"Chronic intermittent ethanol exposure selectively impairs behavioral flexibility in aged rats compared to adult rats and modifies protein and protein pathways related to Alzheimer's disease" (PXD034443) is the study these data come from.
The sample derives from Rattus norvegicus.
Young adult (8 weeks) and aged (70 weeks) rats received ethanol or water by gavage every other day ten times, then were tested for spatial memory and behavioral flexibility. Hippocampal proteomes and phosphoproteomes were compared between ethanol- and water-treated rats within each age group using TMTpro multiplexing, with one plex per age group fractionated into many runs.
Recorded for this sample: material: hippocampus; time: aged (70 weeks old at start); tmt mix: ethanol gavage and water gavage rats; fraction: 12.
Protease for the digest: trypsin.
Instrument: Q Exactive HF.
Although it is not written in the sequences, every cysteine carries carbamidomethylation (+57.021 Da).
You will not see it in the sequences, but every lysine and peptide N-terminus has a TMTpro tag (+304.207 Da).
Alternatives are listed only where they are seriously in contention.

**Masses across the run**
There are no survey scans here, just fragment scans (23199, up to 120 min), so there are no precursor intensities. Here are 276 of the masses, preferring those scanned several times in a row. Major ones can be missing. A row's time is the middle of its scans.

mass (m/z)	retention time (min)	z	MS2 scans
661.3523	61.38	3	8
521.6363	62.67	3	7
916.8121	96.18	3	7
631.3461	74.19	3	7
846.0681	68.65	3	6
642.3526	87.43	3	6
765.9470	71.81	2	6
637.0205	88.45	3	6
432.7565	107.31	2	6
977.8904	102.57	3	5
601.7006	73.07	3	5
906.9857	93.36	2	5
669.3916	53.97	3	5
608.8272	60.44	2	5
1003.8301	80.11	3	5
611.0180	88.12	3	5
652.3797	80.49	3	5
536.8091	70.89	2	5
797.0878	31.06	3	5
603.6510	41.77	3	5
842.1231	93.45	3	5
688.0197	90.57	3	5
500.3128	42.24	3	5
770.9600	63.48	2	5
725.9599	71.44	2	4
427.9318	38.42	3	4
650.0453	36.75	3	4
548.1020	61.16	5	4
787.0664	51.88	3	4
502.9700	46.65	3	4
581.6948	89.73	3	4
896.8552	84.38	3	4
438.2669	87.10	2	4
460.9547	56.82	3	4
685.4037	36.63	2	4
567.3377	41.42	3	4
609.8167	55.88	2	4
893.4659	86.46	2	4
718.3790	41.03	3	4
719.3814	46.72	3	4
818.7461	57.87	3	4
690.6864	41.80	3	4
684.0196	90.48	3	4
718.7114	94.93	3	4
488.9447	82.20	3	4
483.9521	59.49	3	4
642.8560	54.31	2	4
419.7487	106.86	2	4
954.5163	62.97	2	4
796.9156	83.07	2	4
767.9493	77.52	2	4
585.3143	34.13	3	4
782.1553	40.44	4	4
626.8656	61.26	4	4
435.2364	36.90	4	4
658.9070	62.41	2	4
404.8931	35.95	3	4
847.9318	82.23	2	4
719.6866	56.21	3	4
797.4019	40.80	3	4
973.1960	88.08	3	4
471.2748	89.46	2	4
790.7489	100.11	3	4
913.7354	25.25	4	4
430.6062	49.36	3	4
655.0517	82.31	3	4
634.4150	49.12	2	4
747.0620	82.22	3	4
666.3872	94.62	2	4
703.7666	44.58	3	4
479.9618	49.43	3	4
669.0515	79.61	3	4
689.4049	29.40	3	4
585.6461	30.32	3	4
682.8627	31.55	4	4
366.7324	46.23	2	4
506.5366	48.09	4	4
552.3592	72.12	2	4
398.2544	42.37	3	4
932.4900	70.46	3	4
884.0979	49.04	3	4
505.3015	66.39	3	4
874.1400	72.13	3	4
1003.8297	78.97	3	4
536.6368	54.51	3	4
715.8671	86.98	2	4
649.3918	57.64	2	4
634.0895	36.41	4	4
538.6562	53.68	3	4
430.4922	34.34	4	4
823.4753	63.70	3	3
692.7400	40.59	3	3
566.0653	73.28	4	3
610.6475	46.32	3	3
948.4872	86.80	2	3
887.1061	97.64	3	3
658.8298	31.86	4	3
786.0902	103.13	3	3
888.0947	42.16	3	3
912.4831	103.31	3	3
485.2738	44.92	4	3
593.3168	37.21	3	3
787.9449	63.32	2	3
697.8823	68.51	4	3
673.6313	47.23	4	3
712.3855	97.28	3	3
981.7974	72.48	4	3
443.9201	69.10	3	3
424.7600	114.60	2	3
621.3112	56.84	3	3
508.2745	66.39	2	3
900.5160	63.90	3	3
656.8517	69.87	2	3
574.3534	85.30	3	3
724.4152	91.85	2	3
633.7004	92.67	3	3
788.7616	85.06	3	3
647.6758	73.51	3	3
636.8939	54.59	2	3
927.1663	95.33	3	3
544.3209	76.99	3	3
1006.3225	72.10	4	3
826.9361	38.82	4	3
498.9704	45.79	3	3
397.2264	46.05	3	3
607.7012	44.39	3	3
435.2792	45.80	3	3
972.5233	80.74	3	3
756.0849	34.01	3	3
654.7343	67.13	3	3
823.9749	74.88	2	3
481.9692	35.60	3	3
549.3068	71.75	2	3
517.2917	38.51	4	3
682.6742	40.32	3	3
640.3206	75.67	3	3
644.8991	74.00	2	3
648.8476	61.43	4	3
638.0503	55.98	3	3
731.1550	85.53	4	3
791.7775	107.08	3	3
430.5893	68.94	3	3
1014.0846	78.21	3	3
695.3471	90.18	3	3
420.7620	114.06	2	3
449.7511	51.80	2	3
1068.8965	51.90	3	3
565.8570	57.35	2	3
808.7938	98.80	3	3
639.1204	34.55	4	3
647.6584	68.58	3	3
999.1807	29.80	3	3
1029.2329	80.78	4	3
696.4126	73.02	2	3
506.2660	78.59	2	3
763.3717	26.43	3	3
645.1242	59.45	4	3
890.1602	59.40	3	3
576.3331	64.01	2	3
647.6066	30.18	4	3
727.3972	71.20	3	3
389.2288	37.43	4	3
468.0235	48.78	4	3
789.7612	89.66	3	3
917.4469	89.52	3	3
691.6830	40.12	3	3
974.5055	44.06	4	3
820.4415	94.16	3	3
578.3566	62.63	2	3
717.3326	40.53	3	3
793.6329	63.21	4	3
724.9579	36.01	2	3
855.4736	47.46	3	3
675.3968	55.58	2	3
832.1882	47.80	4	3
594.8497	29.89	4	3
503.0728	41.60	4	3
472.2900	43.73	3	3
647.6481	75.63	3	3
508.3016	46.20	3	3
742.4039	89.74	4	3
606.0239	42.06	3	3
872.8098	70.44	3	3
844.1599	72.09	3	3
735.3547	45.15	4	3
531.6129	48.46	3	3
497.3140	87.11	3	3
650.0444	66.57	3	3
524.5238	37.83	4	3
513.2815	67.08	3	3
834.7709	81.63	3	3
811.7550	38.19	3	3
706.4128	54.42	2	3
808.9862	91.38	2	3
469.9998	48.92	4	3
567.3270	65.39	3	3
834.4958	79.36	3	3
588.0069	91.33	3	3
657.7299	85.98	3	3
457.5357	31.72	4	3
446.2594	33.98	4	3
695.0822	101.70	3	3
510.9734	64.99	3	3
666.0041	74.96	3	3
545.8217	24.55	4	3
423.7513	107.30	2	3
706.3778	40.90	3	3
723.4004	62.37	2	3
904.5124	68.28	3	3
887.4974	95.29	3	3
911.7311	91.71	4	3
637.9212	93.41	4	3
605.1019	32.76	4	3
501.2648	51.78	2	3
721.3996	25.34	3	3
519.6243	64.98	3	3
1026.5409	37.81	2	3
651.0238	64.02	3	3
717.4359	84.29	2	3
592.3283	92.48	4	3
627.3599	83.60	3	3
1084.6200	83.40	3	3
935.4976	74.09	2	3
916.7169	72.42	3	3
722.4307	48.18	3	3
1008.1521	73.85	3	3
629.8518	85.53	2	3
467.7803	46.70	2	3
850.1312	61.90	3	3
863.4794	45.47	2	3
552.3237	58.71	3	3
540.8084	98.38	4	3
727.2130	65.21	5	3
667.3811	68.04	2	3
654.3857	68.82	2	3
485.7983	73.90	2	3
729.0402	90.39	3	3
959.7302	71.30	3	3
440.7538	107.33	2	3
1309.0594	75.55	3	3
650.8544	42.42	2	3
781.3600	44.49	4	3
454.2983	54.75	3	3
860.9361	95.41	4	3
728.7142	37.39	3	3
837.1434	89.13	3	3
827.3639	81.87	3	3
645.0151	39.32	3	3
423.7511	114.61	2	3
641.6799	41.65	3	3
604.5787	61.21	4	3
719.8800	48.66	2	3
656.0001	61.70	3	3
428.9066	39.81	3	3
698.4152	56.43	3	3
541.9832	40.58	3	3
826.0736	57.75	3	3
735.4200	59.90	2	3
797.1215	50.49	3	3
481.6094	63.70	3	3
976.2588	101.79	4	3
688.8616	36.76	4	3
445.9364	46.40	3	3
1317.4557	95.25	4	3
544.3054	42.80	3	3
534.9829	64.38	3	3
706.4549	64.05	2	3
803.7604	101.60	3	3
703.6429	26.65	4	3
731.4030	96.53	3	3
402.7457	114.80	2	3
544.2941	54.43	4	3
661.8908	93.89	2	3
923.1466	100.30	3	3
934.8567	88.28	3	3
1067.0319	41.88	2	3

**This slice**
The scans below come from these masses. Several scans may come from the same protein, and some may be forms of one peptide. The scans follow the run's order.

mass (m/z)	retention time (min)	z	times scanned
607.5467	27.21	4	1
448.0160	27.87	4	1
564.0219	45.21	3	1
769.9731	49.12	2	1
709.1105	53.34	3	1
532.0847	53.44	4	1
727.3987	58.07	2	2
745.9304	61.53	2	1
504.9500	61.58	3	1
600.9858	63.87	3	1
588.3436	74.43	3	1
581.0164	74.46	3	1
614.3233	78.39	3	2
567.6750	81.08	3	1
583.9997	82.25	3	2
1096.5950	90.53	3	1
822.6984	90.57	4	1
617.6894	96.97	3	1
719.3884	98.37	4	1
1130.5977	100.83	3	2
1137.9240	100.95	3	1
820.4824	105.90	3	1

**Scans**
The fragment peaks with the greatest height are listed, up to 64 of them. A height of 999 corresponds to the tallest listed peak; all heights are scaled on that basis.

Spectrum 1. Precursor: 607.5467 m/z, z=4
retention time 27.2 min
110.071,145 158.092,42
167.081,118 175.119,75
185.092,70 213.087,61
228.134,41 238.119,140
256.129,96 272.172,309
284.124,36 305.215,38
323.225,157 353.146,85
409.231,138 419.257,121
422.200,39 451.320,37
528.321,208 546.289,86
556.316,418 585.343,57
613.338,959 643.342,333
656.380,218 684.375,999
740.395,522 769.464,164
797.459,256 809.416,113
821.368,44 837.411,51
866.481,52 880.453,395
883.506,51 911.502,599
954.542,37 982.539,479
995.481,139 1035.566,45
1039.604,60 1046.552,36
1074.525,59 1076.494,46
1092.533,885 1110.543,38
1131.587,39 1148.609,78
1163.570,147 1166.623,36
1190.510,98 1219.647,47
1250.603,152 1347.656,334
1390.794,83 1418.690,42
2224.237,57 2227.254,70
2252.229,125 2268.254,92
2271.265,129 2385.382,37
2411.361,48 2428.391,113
Call: unassigned

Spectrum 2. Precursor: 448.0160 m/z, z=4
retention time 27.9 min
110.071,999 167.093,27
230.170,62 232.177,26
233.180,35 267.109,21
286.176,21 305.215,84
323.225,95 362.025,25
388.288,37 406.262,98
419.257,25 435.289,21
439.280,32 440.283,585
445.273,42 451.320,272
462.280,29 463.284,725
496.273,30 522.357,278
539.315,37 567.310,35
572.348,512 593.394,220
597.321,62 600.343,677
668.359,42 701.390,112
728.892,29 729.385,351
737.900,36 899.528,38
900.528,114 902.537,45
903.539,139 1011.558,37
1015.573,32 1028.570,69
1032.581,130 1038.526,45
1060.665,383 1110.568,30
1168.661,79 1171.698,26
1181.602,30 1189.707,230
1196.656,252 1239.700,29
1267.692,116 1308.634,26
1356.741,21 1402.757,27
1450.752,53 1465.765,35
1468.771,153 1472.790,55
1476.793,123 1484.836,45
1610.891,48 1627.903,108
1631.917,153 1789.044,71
Call: not identified

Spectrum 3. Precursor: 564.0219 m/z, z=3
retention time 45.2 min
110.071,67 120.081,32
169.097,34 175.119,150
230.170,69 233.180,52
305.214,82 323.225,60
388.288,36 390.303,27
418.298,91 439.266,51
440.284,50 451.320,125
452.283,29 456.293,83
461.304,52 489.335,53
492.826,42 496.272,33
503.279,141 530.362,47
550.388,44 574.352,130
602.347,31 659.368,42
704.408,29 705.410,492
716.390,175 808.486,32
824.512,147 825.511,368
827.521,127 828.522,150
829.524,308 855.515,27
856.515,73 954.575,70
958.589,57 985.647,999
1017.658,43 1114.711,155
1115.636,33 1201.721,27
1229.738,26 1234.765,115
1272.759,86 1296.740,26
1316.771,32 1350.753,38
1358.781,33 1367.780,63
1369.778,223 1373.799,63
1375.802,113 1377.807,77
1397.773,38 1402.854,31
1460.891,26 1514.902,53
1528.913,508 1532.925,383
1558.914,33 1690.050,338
Call: LATDPKPAIR, confident
Ion assignments:
175.119,y1
305.214,intact tag
390.303,a1
418.298,b1
439.266,y4-NH3
456.293,y4
489.335,b2
705.410,b4
985.647,y6
1201.721,y8
1234.765,b6
1272.759,y9
1402.854,b8
1690.050,prec

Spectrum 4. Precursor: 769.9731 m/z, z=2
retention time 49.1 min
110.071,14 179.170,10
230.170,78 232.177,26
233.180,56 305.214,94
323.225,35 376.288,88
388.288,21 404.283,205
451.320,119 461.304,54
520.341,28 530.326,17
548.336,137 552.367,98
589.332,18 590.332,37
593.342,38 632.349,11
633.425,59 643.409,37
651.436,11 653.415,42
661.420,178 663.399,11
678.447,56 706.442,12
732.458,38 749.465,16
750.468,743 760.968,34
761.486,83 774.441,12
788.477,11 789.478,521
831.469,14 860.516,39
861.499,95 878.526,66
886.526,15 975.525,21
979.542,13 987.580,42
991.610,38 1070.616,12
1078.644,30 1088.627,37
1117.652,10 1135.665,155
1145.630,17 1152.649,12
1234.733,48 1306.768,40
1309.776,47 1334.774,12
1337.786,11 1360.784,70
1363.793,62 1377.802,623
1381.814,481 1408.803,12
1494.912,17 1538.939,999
Call: VGSLQPTTK, confident
Ion assignments:
305.214,intact tag
376.288,a1
404.283,b1
451.320,y1
461.304,b2
520.341,a3
530.326,b3-H2O
548.336,b3
552.367,y2
633.425,a4
643.409,b4-H2O
653.415,y3
661.420,b4
732.458,y4-H2O
750.468,y4
760.968,prec-H2O++
761.486,a5
789.478,b5
860.516,y5-H2O
861.499,y5-NH3
878.526,y5
886.526,b6
987.580,b7
991.610,y6
1070.616,b8-H2O
1078.644,y7
1088.627,b8
1117.652,y8-H2O
1135.665,y8
1538.939,prec

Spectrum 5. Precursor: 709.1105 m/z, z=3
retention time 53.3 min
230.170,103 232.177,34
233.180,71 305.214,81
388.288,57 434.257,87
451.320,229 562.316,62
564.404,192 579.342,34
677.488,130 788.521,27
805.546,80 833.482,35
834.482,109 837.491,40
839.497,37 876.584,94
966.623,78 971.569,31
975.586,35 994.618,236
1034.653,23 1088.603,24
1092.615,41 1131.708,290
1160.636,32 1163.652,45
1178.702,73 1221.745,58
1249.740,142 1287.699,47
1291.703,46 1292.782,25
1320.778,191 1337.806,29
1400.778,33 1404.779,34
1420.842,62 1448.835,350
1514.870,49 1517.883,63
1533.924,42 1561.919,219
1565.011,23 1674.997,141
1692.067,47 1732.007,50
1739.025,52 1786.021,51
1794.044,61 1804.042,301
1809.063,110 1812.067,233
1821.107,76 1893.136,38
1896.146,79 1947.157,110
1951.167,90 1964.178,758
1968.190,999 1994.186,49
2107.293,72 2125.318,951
Call: EQKPSAAQLLK, confident
Ion assignments:
305.214,intact tag
434.257,b1
451.320,y1
562.316,b2
564.404,y2
677.488,y3
788.521,y4-NH3
805.546,y4
876.584,y5
966.623,a3
994.618,b3
1034.653,y7
1131.708,y8
1178.702,b5
1221.745,a6
1249.740,b6
1292.782,a7
1320.778,b7
1420.842,a8
1448.835,b8
1533.924,a9
1561.919,b9
1674.997,b10
1692.067,y10
2125.318,prec

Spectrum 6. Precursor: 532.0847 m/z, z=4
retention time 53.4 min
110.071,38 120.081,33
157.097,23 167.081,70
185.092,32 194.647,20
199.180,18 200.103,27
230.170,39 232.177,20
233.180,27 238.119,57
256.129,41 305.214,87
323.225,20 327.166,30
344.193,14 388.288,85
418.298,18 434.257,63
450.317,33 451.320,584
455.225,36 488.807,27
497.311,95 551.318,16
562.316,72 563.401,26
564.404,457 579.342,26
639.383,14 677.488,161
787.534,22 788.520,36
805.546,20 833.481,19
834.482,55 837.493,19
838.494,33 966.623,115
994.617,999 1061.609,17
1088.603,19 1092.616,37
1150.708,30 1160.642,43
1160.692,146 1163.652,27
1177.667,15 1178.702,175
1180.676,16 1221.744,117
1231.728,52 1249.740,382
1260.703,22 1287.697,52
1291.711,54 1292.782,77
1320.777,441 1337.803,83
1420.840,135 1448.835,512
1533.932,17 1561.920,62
Same neutral mass as scan 5, in a different charge state and at about the same time. Recurring here: scan 5's b6, b7, b8, b9, y1, y2, y3 and y4.
Call: EQKPSAAQLLK, confident
Ion assignments:
157.097,internal PS-CO
167.081,internal PS-H2O
185.092,internal PS
200.103,internal AQ
238.119,internal PSA-H2O
256.129,internal PSA
305.214,intact tag
327.166,internal PSAA
434.257,b1
451.320,y1
455.225,internal PSAAQ
488.807,b3-H2O++
562.316,b2
564.404,y2
677.488,y3
787.534,y4-H2O
788.520,y4-NH3
805.546,y4
966.623,a3
994.617,b3
1150.708,a5
1160.692,b5-H2O
1178.702,b5
1221.744,a6
1231.728,b6-H2O
1249.740,b6
1292.782,a7
1320.777,b7
1420.840,a8
1448.835,b8
1533.932,a9
1561.920,b9

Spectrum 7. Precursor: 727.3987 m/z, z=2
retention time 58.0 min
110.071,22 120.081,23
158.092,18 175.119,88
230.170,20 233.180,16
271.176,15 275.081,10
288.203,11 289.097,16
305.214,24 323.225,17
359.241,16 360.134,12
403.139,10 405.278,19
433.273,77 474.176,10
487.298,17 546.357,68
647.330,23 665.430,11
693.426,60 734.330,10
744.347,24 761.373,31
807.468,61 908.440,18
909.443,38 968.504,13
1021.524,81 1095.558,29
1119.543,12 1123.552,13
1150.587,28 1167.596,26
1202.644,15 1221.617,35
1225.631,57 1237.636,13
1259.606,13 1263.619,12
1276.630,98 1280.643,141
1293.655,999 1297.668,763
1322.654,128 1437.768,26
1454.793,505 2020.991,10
Call: QLFNCQALR, confident
Ion assignments:
120.081,F immonium
158.092,y1-NH3
175.119,y1
271.176,y2-NH3
288.203,y2
305.214,intact tag
359.241,y3
405.278,a1
433.273,b1
487.298,y4
546.357,b2
647.330,y5
665.430,a3
693.426,b3
744.347,y6-NH3
761.373,y6
807.468,b4
908.440,y7
1021.524,y8
1095.558,b6

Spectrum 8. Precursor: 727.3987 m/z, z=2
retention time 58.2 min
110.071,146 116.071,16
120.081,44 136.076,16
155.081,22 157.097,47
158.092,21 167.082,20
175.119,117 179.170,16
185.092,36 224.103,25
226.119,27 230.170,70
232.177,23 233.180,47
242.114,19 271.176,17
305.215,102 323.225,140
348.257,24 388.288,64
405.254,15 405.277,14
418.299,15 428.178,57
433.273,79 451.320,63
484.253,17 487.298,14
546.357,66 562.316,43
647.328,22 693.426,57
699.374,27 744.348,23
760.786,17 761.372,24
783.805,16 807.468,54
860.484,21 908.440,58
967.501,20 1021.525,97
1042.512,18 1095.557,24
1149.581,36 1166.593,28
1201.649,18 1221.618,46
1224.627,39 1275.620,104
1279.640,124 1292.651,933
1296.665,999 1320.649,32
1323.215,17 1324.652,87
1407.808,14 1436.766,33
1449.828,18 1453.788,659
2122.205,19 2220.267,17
The same precursor as scan 7 and at about the same time. Recurring here: scan 7's b4, b6, y1, y4, y5, y6, y7 and y8.
Call: QLFNCQALR, confident
Ion assignments:
120.081,F immonium
158.092,y1-NH3
175.119,y1
271.176,y2-NH3
305.215,intact tag
405.277,a1
433.273,b1
487.298,y4
546.357,b2
647.328,y5
693.426,b3
744.348,y6-NH3
761.372,y6
807.468,b4
908.440,y7
967.501,b5
1021.525,y8
1095.557,b6
1166.593,b7
1453.788,prec

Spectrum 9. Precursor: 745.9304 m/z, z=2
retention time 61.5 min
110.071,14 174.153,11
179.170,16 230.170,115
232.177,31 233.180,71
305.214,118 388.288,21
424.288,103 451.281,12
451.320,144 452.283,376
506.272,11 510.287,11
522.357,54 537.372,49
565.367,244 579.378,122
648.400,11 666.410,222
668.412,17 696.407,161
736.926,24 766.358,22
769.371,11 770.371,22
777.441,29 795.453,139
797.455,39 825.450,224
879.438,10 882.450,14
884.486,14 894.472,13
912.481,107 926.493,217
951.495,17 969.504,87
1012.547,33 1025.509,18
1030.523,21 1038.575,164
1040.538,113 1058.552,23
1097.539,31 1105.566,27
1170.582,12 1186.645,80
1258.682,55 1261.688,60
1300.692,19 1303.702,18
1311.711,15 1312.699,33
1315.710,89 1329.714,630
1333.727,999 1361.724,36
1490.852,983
Call: FIMESGAK, confident
Ion assignments:
305.214,intact tag
424.288,a1
451.320,y1
452.283,b1
522.357,y2
537.372,a2
565.367,b2
579.378,y3
648.400,y4-H2O
666.410,y4
668.412,a3
696.407,b3
736.926,prec-H2O++
777.441,y5-H2O
795.453,y5
797.455,a4
825.450,b4
884.486,a5
894.472,b5-H2O
912.481,b5
926.493,y6
951.495,b6-H2O
969.504,b6
1012.547,a7
1040.538,b7
1490.852,prec

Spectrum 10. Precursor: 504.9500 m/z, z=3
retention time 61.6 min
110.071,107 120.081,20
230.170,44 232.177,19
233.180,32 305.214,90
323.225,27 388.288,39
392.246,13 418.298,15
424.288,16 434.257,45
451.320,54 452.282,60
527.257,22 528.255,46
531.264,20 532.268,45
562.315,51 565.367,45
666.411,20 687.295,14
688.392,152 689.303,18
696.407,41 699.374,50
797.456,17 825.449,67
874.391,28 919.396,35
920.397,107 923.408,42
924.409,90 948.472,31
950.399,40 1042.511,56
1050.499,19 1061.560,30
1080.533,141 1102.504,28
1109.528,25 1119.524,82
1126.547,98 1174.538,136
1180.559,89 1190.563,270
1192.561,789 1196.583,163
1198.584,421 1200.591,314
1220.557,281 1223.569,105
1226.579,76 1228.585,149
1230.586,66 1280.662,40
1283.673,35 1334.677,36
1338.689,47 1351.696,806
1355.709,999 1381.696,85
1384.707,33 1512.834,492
Call: FIMESGAK with a sodium ion in place of a proton (+21.982 Da) (unlocalised), tentative
Ion assignments:
120.081,F immonium
305.214,intact tag
424.288,a1
451.320,y1
452.282,b1
565.367,b2
666.411,y4
696.407,b3
948.472,y6
1061.560,y7
1512.834,prec

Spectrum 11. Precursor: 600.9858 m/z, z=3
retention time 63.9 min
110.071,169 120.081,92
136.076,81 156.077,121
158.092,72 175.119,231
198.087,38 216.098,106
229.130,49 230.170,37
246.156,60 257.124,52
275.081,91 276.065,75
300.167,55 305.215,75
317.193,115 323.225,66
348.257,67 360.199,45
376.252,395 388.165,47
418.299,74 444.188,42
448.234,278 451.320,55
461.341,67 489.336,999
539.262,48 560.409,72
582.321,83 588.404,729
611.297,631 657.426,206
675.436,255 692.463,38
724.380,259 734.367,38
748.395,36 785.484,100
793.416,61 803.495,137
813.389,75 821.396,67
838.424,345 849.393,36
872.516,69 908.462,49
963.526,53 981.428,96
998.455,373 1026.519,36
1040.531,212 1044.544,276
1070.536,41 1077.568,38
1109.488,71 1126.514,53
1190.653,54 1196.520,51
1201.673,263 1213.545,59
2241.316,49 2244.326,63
Call: ALVSQCNLYMAAR, confident
Ion assignments:
136.076,Y immonium
158.092,y1-NH3
175.119,y1
198.087,internal SQ-H2O
216.098,internal SQ
229.130,y2-NH3
246.156,y2
275.081,internal CN
300.167,y3-NH3
305.215,intact tag
317.193,y3
348.257,a1
376.252,b1
388.165,internal CNL
448.234,y4
461.341,a2
489.336,b2
560.409,a3
588.404,b3
611.297,y5
657.426,b4-H2O
675.436,b4
724.380,y6
785.484,b5-H2O
803.495,b5
821.396,y7-NH3
838.424,y7
963.526,b6
981.428,y8-NH3
998.455,y8
1077.568,b7
1109.488,y9-NH3
1126.514,y9
1190.653,b8
1196.520,y10-NH3
1213.545,y10

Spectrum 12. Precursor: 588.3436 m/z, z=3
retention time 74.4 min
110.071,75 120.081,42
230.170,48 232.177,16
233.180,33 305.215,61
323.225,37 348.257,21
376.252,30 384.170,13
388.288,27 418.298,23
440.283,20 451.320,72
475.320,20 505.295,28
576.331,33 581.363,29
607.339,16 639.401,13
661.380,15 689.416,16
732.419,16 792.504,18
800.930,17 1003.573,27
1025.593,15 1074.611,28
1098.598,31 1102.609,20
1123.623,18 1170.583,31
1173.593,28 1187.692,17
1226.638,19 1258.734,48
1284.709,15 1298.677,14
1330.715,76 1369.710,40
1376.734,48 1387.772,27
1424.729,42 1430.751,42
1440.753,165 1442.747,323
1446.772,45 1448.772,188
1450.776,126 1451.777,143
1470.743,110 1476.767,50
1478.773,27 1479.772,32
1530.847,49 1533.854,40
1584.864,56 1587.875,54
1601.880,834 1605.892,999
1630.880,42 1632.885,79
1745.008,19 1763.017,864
Call: no reliable match

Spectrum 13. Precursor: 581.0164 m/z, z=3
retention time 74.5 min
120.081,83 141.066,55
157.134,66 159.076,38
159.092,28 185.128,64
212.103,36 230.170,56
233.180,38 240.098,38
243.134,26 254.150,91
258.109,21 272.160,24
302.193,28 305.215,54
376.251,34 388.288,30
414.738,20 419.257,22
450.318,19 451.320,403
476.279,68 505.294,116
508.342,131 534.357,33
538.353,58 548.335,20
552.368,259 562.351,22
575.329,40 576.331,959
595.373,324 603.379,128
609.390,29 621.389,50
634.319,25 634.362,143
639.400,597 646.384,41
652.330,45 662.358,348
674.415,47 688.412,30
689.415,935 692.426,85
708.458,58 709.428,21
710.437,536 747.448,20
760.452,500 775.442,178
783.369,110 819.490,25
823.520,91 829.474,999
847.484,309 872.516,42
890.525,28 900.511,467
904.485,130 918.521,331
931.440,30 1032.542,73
Call: AEALASAIASTK, confident
Ion assignments:
141.066,internal AS-H2O
157.134,internal AL-CO
159.076,internal AS
185.128,internal AL
254.150,internal LAS-H2O
272.160,internal LAS
305.215,intact tag
376.251,b1
451.320,y1
505.294,b2
534.357,y2-H2O
548.335,a3
552.368,y2
576.331,b3
621.389,y3-H2O
639.400,y3
689.415,b4
692.426,y4-H2O
710.437,y4
760.452,b5
819.490,a6
823.520,y5
829.474,b6-H2O
847.484,b6
890.525,a7
900.511,b7-H2O
918.521,b7
Probably co-isolated: NGWLEQISGK/3 at m/z 580.67, with b2 476.279, y2 508.342, y3 595.373, b3 662.358, y4 708.458, b4 775.442, b5 904.485, b6 1032.542

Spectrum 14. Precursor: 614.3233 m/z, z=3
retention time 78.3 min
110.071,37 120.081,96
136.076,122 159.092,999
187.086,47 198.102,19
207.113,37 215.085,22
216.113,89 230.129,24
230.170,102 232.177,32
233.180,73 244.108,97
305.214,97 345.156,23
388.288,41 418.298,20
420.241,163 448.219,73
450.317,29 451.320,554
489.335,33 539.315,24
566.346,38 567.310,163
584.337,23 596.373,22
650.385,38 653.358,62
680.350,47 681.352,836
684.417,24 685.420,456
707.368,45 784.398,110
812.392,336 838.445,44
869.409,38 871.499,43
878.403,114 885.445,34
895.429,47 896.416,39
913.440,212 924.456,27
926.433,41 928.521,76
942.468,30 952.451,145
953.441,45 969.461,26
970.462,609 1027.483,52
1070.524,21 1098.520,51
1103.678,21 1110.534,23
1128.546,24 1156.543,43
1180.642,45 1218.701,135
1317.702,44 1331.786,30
Call: DFNMTGWAYK, confident
Ion assignments:
120.081,F immonium
136.076,Y immonium
159.092,W immonium
216.113,internal GW-CO
244.108,internal GW
305.214,intact tag
345.156,internal TGW
420.241,b1
451.320,y1
539.315,a2
567.310,b2
596.373,y2-H2O
653.358,a3
681.352,b3
685.420,y3
784.398,a4
812.392,b4
871.499,y4
885.445,a5
895.429,b5-H2O
896.416,b5-NH3
913.440,b5
928.521,y5
942.468,a6
952.451,b6-H2O
953.441,b6-NH3
970.462,b6
1128.546,a7
1156.543,b7

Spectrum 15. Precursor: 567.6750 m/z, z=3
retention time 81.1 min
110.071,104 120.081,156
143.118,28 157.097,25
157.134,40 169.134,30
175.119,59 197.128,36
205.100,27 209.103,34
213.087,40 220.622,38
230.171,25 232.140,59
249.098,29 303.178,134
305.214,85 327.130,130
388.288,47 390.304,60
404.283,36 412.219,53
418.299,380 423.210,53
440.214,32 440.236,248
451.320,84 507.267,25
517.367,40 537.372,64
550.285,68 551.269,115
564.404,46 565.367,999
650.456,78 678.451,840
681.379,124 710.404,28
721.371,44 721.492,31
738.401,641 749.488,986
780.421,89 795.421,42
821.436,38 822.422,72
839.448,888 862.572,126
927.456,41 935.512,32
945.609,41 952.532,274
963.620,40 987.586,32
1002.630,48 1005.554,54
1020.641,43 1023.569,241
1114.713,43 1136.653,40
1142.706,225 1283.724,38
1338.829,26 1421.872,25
Call: LFIALTGLQHAGR, confident
Ion assignments:
110.071,H immonium
120.081,F immonium
175.119,y1
209.103,internal HA
220.622,y4++
232.140,y2
303.178,y3
305.214,intact tag
390.304,a1
418.299,b1
423.210,y4-NH3
440.236,y4
537.372,a2
551.269,y5-NH3
565.367,b2
650.456,a3
678.451,b3
681.379,y6
721.371,y7-NH3
721.492,a4
738.401,y7
749.488,b4
821.436,y8-H2O
822.422,y8-NH3
839.448,y8
862.572,b5
935.512,y9-NH3
945.609,b6-H2O
952.532,y9
963.620,b6
1002.630,b7-H2O
1005.554,y10-H2O
1020.641,b7
1023.569,y10
1136.653,y11
1283.724,y12

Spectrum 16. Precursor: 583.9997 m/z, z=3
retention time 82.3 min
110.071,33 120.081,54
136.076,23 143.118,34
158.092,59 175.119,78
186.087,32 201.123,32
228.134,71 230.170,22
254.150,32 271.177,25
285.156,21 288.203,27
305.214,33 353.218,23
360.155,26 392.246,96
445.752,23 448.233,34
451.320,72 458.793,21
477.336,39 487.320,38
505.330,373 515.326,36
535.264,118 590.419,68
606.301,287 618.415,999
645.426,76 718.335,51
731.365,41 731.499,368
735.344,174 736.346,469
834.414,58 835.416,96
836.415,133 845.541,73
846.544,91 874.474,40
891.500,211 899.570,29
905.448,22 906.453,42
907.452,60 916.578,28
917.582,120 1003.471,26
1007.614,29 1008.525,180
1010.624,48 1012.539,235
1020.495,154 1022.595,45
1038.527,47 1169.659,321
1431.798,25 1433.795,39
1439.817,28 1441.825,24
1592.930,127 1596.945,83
Call: SLLINAVEASCIR, confident
Ion assignments:
158.092,y1-NH3
175.119,y1
186.087,internal NA
228.134,internal IN
271.177,y2-NH3
285.156,internal NAV
288.203,y2
305.214,intact tag
392.246,b1
448.233,y3
477.336,a2
487.320,b2-H2O
505.330,b2
535.264,y4
590.419,a3
606.301,y5
618.415,b3
731.499,b4
735.344,y6
834.414,y7
845.541,b5
905.448,y8
916.578,b6

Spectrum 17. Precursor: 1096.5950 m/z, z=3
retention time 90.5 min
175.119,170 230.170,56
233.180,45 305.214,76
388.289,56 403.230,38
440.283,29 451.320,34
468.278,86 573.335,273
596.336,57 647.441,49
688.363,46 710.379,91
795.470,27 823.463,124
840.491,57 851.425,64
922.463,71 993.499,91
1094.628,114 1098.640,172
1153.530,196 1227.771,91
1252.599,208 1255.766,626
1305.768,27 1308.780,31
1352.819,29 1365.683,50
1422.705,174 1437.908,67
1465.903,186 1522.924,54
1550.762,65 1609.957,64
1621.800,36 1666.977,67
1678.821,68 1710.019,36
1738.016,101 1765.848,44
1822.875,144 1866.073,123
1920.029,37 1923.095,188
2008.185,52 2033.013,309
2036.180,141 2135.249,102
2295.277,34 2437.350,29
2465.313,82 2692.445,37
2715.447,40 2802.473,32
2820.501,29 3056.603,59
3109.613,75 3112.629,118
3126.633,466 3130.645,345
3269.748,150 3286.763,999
Call: YQNLKPIGSGAQGIVCAAYDAVLDR, confident
Ion assignments:
175.119,y1
305.214,intact tag
403.230,y3
440.283,a1
468.278,b1
573.335,y5
596.336,b2
688.363,y6
710.379,b3
795.470,a4
823.463,b4
851.425,y7
922.463,y8
993.499,y9
1153.530,y10
1227.771,a5
1252.599,y11
1255.766,b5
1352.819,b6
1365.683,y12
1422.705,y13
1437.908,a7
1465.903,b7
1522.924,b8
1550.762,y14
1609.957,b9
1621.800,y15
1666.977,b10
1678.821,y16
1710.019,a11
1738.016,b11
1765.848,y17
1822.875,y18
1866.073,b12
1923.095,b13
2008.185,a14
2033.013,y20
2036.180,b14
2135.249,b15
2295.277,b16
2437.350,b18
2465.313,y21
2692.445,y23
2715.447,b20
2802.473,y24-H2O
2820.501,y24

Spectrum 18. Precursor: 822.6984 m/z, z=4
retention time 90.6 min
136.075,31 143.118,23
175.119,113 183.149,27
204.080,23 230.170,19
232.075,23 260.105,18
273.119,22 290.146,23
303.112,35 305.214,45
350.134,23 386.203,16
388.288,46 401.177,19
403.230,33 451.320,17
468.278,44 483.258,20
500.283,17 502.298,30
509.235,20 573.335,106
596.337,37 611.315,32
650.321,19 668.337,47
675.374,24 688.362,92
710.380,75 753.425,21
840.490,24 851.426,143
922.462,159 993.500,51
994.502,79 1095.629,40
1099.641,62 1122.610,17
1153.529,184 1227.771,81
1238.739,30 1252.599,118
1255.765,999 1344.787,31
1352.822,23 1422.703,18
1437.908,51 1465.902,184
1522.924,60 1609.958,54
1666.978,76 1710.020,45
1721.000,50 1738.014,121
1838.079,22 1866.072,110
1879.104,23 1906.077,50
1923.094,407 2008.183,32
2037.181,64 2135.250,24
The same neutral mass as scan 17, at another charge and at about the same time. Recurring here: that scan's y5, y6, y7, y8, y9, y10, y11 and y13.
Call: YQNLKPIGSGAQGIVCAAYDAVLDR, confident
Ion assignments:
136.075,Y immonium
175.119,y1
204.080,internal CA-CO
232.075,internal CA
260.105,internal VC
273.119,y2-NH3
290.146,y2
303.112,internal CAA
305.214,intact tag
350.134,internal AYD
386.203,y3-NH3
403.230,y3
468.278,b1
483.258,internal PIGSGA
502.298,y4
573.335,y5
596.337,b2
688.362,y6
710.380,b3
851.426,y7
922.462,y8
993.500,y9
1153.529,y10
1227.771,a5
1238.739,b5-NH3
1252.599,y11
1255.765,b5
1352.822,b6
1422.703,y13
1437.908,a7
1465.902,b7
1522.924,b8
1609.958,b9
1666.978,b10
1710.020,a11
1721.000,b11-NH3
1738.014,b11
1838.079,a12
1866.072,b12
1906.077,b13-NH3
1923.094,b13
2135.250,b15

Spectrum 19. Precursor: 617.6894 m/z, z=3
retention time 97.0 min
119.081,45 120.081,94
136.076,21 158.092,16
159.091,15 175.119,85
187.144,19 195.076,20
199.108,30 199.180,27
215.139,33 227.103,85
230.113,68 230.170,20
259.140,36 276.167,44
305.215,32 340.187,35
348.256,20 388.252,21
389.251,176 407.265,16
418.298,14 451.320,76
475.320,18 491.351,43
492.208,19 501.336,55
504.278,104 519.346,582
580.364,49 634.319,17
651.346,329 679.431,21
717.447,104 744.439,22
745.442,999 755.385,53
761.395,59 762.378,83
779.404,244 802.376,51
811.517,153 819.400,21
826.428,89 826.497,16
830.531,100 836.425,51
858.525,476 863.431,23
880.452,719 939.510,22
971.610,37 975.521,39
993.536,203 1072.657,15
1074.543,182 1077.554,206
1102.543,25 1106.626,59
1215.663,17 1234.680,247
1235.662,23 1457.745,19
Call: TLPELITQFDLTR, confident
Ion assignments:
120.081,F immonium
158.092,y1-NH3
175.119,y1
187.144,internal IT-CO
199.108,internal PE-CO
215.139,internal IT
227.103,internal PE
230.113,internal TQ
259.140,y2-NH3
276.167,y2
305.215,intact tag
340.187,internal LPE
389.251,y3
491.351,a2
492.208,internal TQFD
501.336,b2-H2O
504.278,y4
519.346,b2
634.319,y5-NH3
651.346,y5
717.447,a4
745.442,b4
761.395,y6-H2O
762.378,y6-NH3
779.404,y6
830.531,a5
858.525,b5
863.431,y7-NH3
880.452,y7
971.610,b6
975.521,y8-H2O
993.536,y8
1072.657,b7
1106.626,y9
1235.662,y10
Probably co-isolated: AYSEALAAFGNGALFVEK/4 at m/z 617.34, with y1 451.320, y2 580.364, y3 679.431, b4 755.385, b5 826.428, y4 826.497, b6 939.510

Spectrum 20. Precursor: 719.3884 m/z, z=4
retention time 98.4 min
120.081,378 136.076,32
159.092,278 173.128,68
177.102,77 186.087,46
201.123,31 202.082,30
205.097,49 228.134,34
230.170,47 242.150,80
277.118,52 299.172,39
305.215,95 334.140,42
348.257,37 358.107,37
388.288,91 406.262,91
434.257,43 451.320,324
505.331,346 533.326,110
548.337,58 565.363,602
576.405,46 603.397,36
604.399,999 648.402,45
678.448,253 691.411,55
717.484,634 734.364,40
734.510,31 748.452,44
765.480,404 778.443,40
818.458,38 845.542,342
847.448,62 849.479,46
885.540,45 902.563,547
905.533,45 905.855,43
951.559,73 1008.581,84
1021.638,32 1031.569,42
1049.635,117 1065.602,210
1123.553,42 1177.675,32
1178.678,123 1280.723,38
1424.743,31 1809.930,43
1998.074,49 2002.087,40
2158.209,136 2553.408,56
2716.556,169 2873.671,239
Call: TVVLQGFEMDASNLGGWSLNK, confident
Ion assignments:
120.081,F immonium
159.092,W immonium
173.128,internal SL-CO
177.102,internal GF-CO
186.087,internal QG
201.123,internal SL
202.082,internal SN
205.097,internal GF
228.134,internal NL
242.150,internal LQ
277.118,internal FE
299.172,internal LQG
305.215,intact tag
334.140,internal GFE
406.262,b1
451.320,y1
505.331,b2
548.337,y2-NH3
565.363,y2
576.405,a3
604.399,b3
678.448,y3
717.484,b4
748.452,y4-NH3
765.480,y4
845.542,b5
885.540,b6-NH3
902.563,b6
951.559,y5
1008.581,y6
1021.638,a7
1049.635,b7
1065.602,y7
1178.678,b8
1424.743,b10
1809.930,b14

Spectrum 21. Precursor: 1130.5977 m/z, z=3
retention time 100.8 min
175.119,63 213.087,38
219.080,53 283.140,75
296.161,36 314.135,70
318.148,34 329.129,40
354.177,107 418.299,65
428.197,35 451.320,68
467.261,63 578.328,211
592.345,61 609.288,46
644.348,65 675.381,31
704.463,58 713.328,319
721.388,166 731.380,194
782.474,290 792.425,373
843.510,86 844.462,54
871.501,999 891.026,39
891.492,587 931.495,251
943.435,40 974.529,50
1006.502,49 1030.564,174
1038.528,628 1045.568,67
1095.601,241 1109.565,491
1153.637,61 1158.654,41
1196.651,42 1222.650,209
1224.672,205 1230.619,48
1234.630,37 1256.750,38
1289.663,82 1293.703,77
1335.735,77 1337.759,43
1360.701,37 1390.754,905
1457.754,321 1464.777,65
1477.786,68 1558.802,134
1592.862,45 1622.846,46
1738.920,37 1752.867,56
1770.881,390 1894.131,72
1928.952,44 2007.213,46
Call: LCPPVPGQALMDMVVSPPTPSEPSFK, confident
Ion assignments:
283.140,internal PGQ
296.161,internal PPT
314.135,internal PSE
354.177,internal PGQA
418.299,b1
451.320,y1
467.261,internal PGQAL
578.328,b2
609.288,internal PPTPSE
675.381,b3
782.474,y4
843.510,a5
871.501,b5
1095.601,y7
1153.637,b8
1196.651,y8
1224.672,b9
1293.703,y9
1337.759,b10
1390.754,y10
1477.786,y11

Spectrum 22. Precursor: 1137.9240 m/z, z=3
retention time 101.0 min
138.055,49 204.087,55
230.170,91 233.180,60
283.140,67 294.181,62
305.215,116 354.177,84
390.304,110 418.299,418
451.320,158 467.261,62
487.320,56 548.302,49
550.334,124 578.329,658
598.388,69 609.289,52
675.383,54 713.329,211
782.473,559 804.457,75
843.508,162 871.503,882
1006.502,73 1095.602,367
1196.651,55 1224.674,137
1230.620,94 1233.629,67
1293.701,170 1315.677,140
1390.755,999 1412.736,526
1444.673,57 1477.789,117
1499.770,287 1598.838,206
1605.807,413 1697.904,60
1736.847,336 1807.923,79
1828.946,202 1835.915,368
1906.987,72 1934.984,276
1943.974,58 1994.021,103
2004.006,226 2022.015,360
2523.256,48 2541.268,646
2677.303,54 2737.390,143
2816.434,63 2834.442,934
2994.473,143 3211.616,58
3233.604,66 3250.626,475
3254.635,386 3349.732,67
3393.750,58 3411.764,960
Relative to scan 21, the neutral mass is about 21.98 Da heavier. Recurring here: that scan's b9, y1, y4, y7, y8, y9, y10 and y11.
Call: LCPPVPGQALMDMVVSPPTPSEPSFK, carrying a sodium ion in place of a proton (+21.982 Da) at an undetermined site, fairly confident
Ion assignments:
283.140,internal PGQ
294.181,internal PPV
305.215,intact tag
354.177,internal PGQA
390.304,a1
418.299,b1
451.320,y1
467.261,internal PGQAL
548.302,y7++
550.334,a2
578.329,b2
598.388,y2
609.289,internal PPTPSE
675.383,b3
782.473,y4
843.508,a5
871.503,b5
1095.602,y7
1196.651,y8
1224.674,b9
1293.701,y9
1390.755,y10
1477.789,y11
1605.807,b12
1736.847,b13
1807.923,a14
1835.915,b14
1906.987,a15
1934.984,b15
1943.974,y15
1994.021,a16
2004.006,b16-H2O
2022.015,b16
2523.256,y21-H2O
2541.268,y21
2737.390,y23
2816.434,y24-H2O
2834.442,y24
2994.473,y25
3411.764,prec

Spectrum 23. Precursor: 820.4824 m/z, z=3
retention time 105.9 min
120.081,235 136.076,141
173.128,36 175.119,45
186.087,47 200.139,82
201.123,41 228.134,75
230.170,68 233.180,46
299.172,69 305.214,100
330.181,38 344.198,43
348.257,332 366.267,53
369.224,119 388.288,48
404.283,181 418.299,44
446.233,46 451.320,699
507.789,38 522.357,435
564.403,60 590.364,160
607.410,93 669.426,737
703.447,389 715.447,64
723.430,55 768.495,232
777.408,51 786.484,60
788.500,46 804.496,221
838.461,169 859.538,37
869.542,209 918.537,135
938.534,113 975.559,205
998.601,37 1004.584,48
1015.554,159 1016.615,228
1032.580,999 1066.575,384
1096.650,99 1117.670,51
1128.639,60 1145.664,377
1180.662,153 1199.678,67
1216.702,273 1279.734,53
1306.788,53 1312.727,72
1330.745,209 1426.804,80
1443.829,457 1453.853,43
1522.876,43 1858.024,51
Call: VWITNGGLANIFTVFAK, confident
Ion assignments:
120.081,F immonium
173.128,internal TV-CO
186.087,internal AN
200.139,internal NI-CO
201.123,internal TV
228.134,internal NI
299.172,internal LAN
305.214,intact tag
404.283,b1
451.320,y1
522.357,y2
590.364,b2
669.426,y3
703.447,b3
768.495,y4
786.484,b4-H2O
804.496,b4
869.542,y5
918.537,b5
975.559,b6
998.601,y6-H2O
1004.584,a7
1015.554,b7-NH3
1016.615,y6
1032.580,b7
1117.670,a8
1128.639,b8-NH3
1145.664,b8
1199.678,b9-NH3
1216.702,b9
1312.727,b10-H2O
1330.745,b10
1426.804,b11-NH3
1443.829,b11

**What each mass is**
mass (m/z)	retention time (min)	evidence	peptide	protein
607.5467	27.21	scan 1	unlabelled	-
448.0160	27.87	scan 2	unlabelled	-
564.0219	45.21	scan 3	LATDPKPAIR	Ears2
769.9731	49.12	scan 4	VGSLQPTTK	Lrrc7
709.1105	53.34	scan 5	EQKPSAAQLLK	Cars1
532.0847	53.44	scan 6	EQKPSAAQLLK	Cars1
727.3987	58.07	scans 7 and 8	QLFNCQALR	Lrrc7
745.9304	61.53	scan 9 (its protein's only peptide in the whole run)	FIMESGAK	Rps3 (rests on one peptide)
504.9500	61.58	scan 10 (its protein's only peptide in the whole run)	FIMESGAK + a sodium ion in place of a proton (+21.982 Da) (site open) (only a guess)	Rps3, if the peptide is right (rests on one peptide)
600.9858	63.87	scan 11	ALVSQCNLYMAAR	Cars1
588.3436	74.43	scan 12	unlabelled	-
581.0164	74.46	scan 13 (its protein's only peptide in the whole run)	AEALASAIASTK	Armc1 (rests on one peptide)
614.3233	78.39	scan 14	DFNMTGWAYK	Ppm1h
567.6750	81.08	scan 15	LFIALTGLQHAGR	Acad9
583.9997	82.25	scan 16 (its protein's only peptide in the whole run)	SLLINAVEASCIR	Pycr2 (rests on one peptide)
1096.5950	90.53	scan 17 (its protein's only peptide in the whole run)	YQNLKPIGSGAQGIVCAAYDAVLDR	Mapk10 (rests on one peptide)
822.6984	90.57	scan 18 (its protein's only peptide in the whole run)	YQNLKPIGSGAQGIVCAAYDAVLDR	Mapk10 (rests on one peptide)
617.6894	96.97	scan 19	TLPELITQFDLTR	Ears2
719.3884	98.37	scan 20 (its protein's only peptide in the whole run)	TVVLQGFEMDASNLGGWSLNK	Tenm1 (rests on one peptide)
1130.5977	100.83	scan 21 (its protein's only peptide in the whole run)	LCPPVPGQALMDMVVSPPTPSEPSFK	Gpt (rests on one peptide)
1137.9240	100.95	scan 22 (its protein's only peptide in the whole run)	LCPPVPGQALMDMVVSPPTPSEPSFK and a sodium ion in place of a proton (+21.982 Da), position not fixed by the fragments	Gpt (rests on one peptide)
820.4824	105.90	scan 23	VWITNGGLANIFTVFAK	Acad9

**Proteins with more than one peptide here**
- Scans 3 and 19: 2 peptides of Nondiscriminating glutamyl-tRNA synthetase EARS2, mitochondrial (Ears2, M0RAI4). These scans cover residues 179-188 and 326-338 of its 1115 residues.
- Scans 4, 7 and 8: 2 peptides of Leucine-rich repeat-containing protein 7 (Lrrc7, P70587). These scans cover residues 64-72 and 706-714 of its 1490 residues.
- Scans 5, 6 and 11: 2 peptides of Cysteine--tRNA ligase, cytoplasmic (Cars1, A6HYC6). These scans cover residues 200-210 and 603-615 of its 831 residues.
- Scans 15 and 23: 2 peptides of Complex I assembly factor ACAD9, mitochondrial (Acad9, B1WC61). These scans cover residues 216-232 and 438-450 of its 625 residues.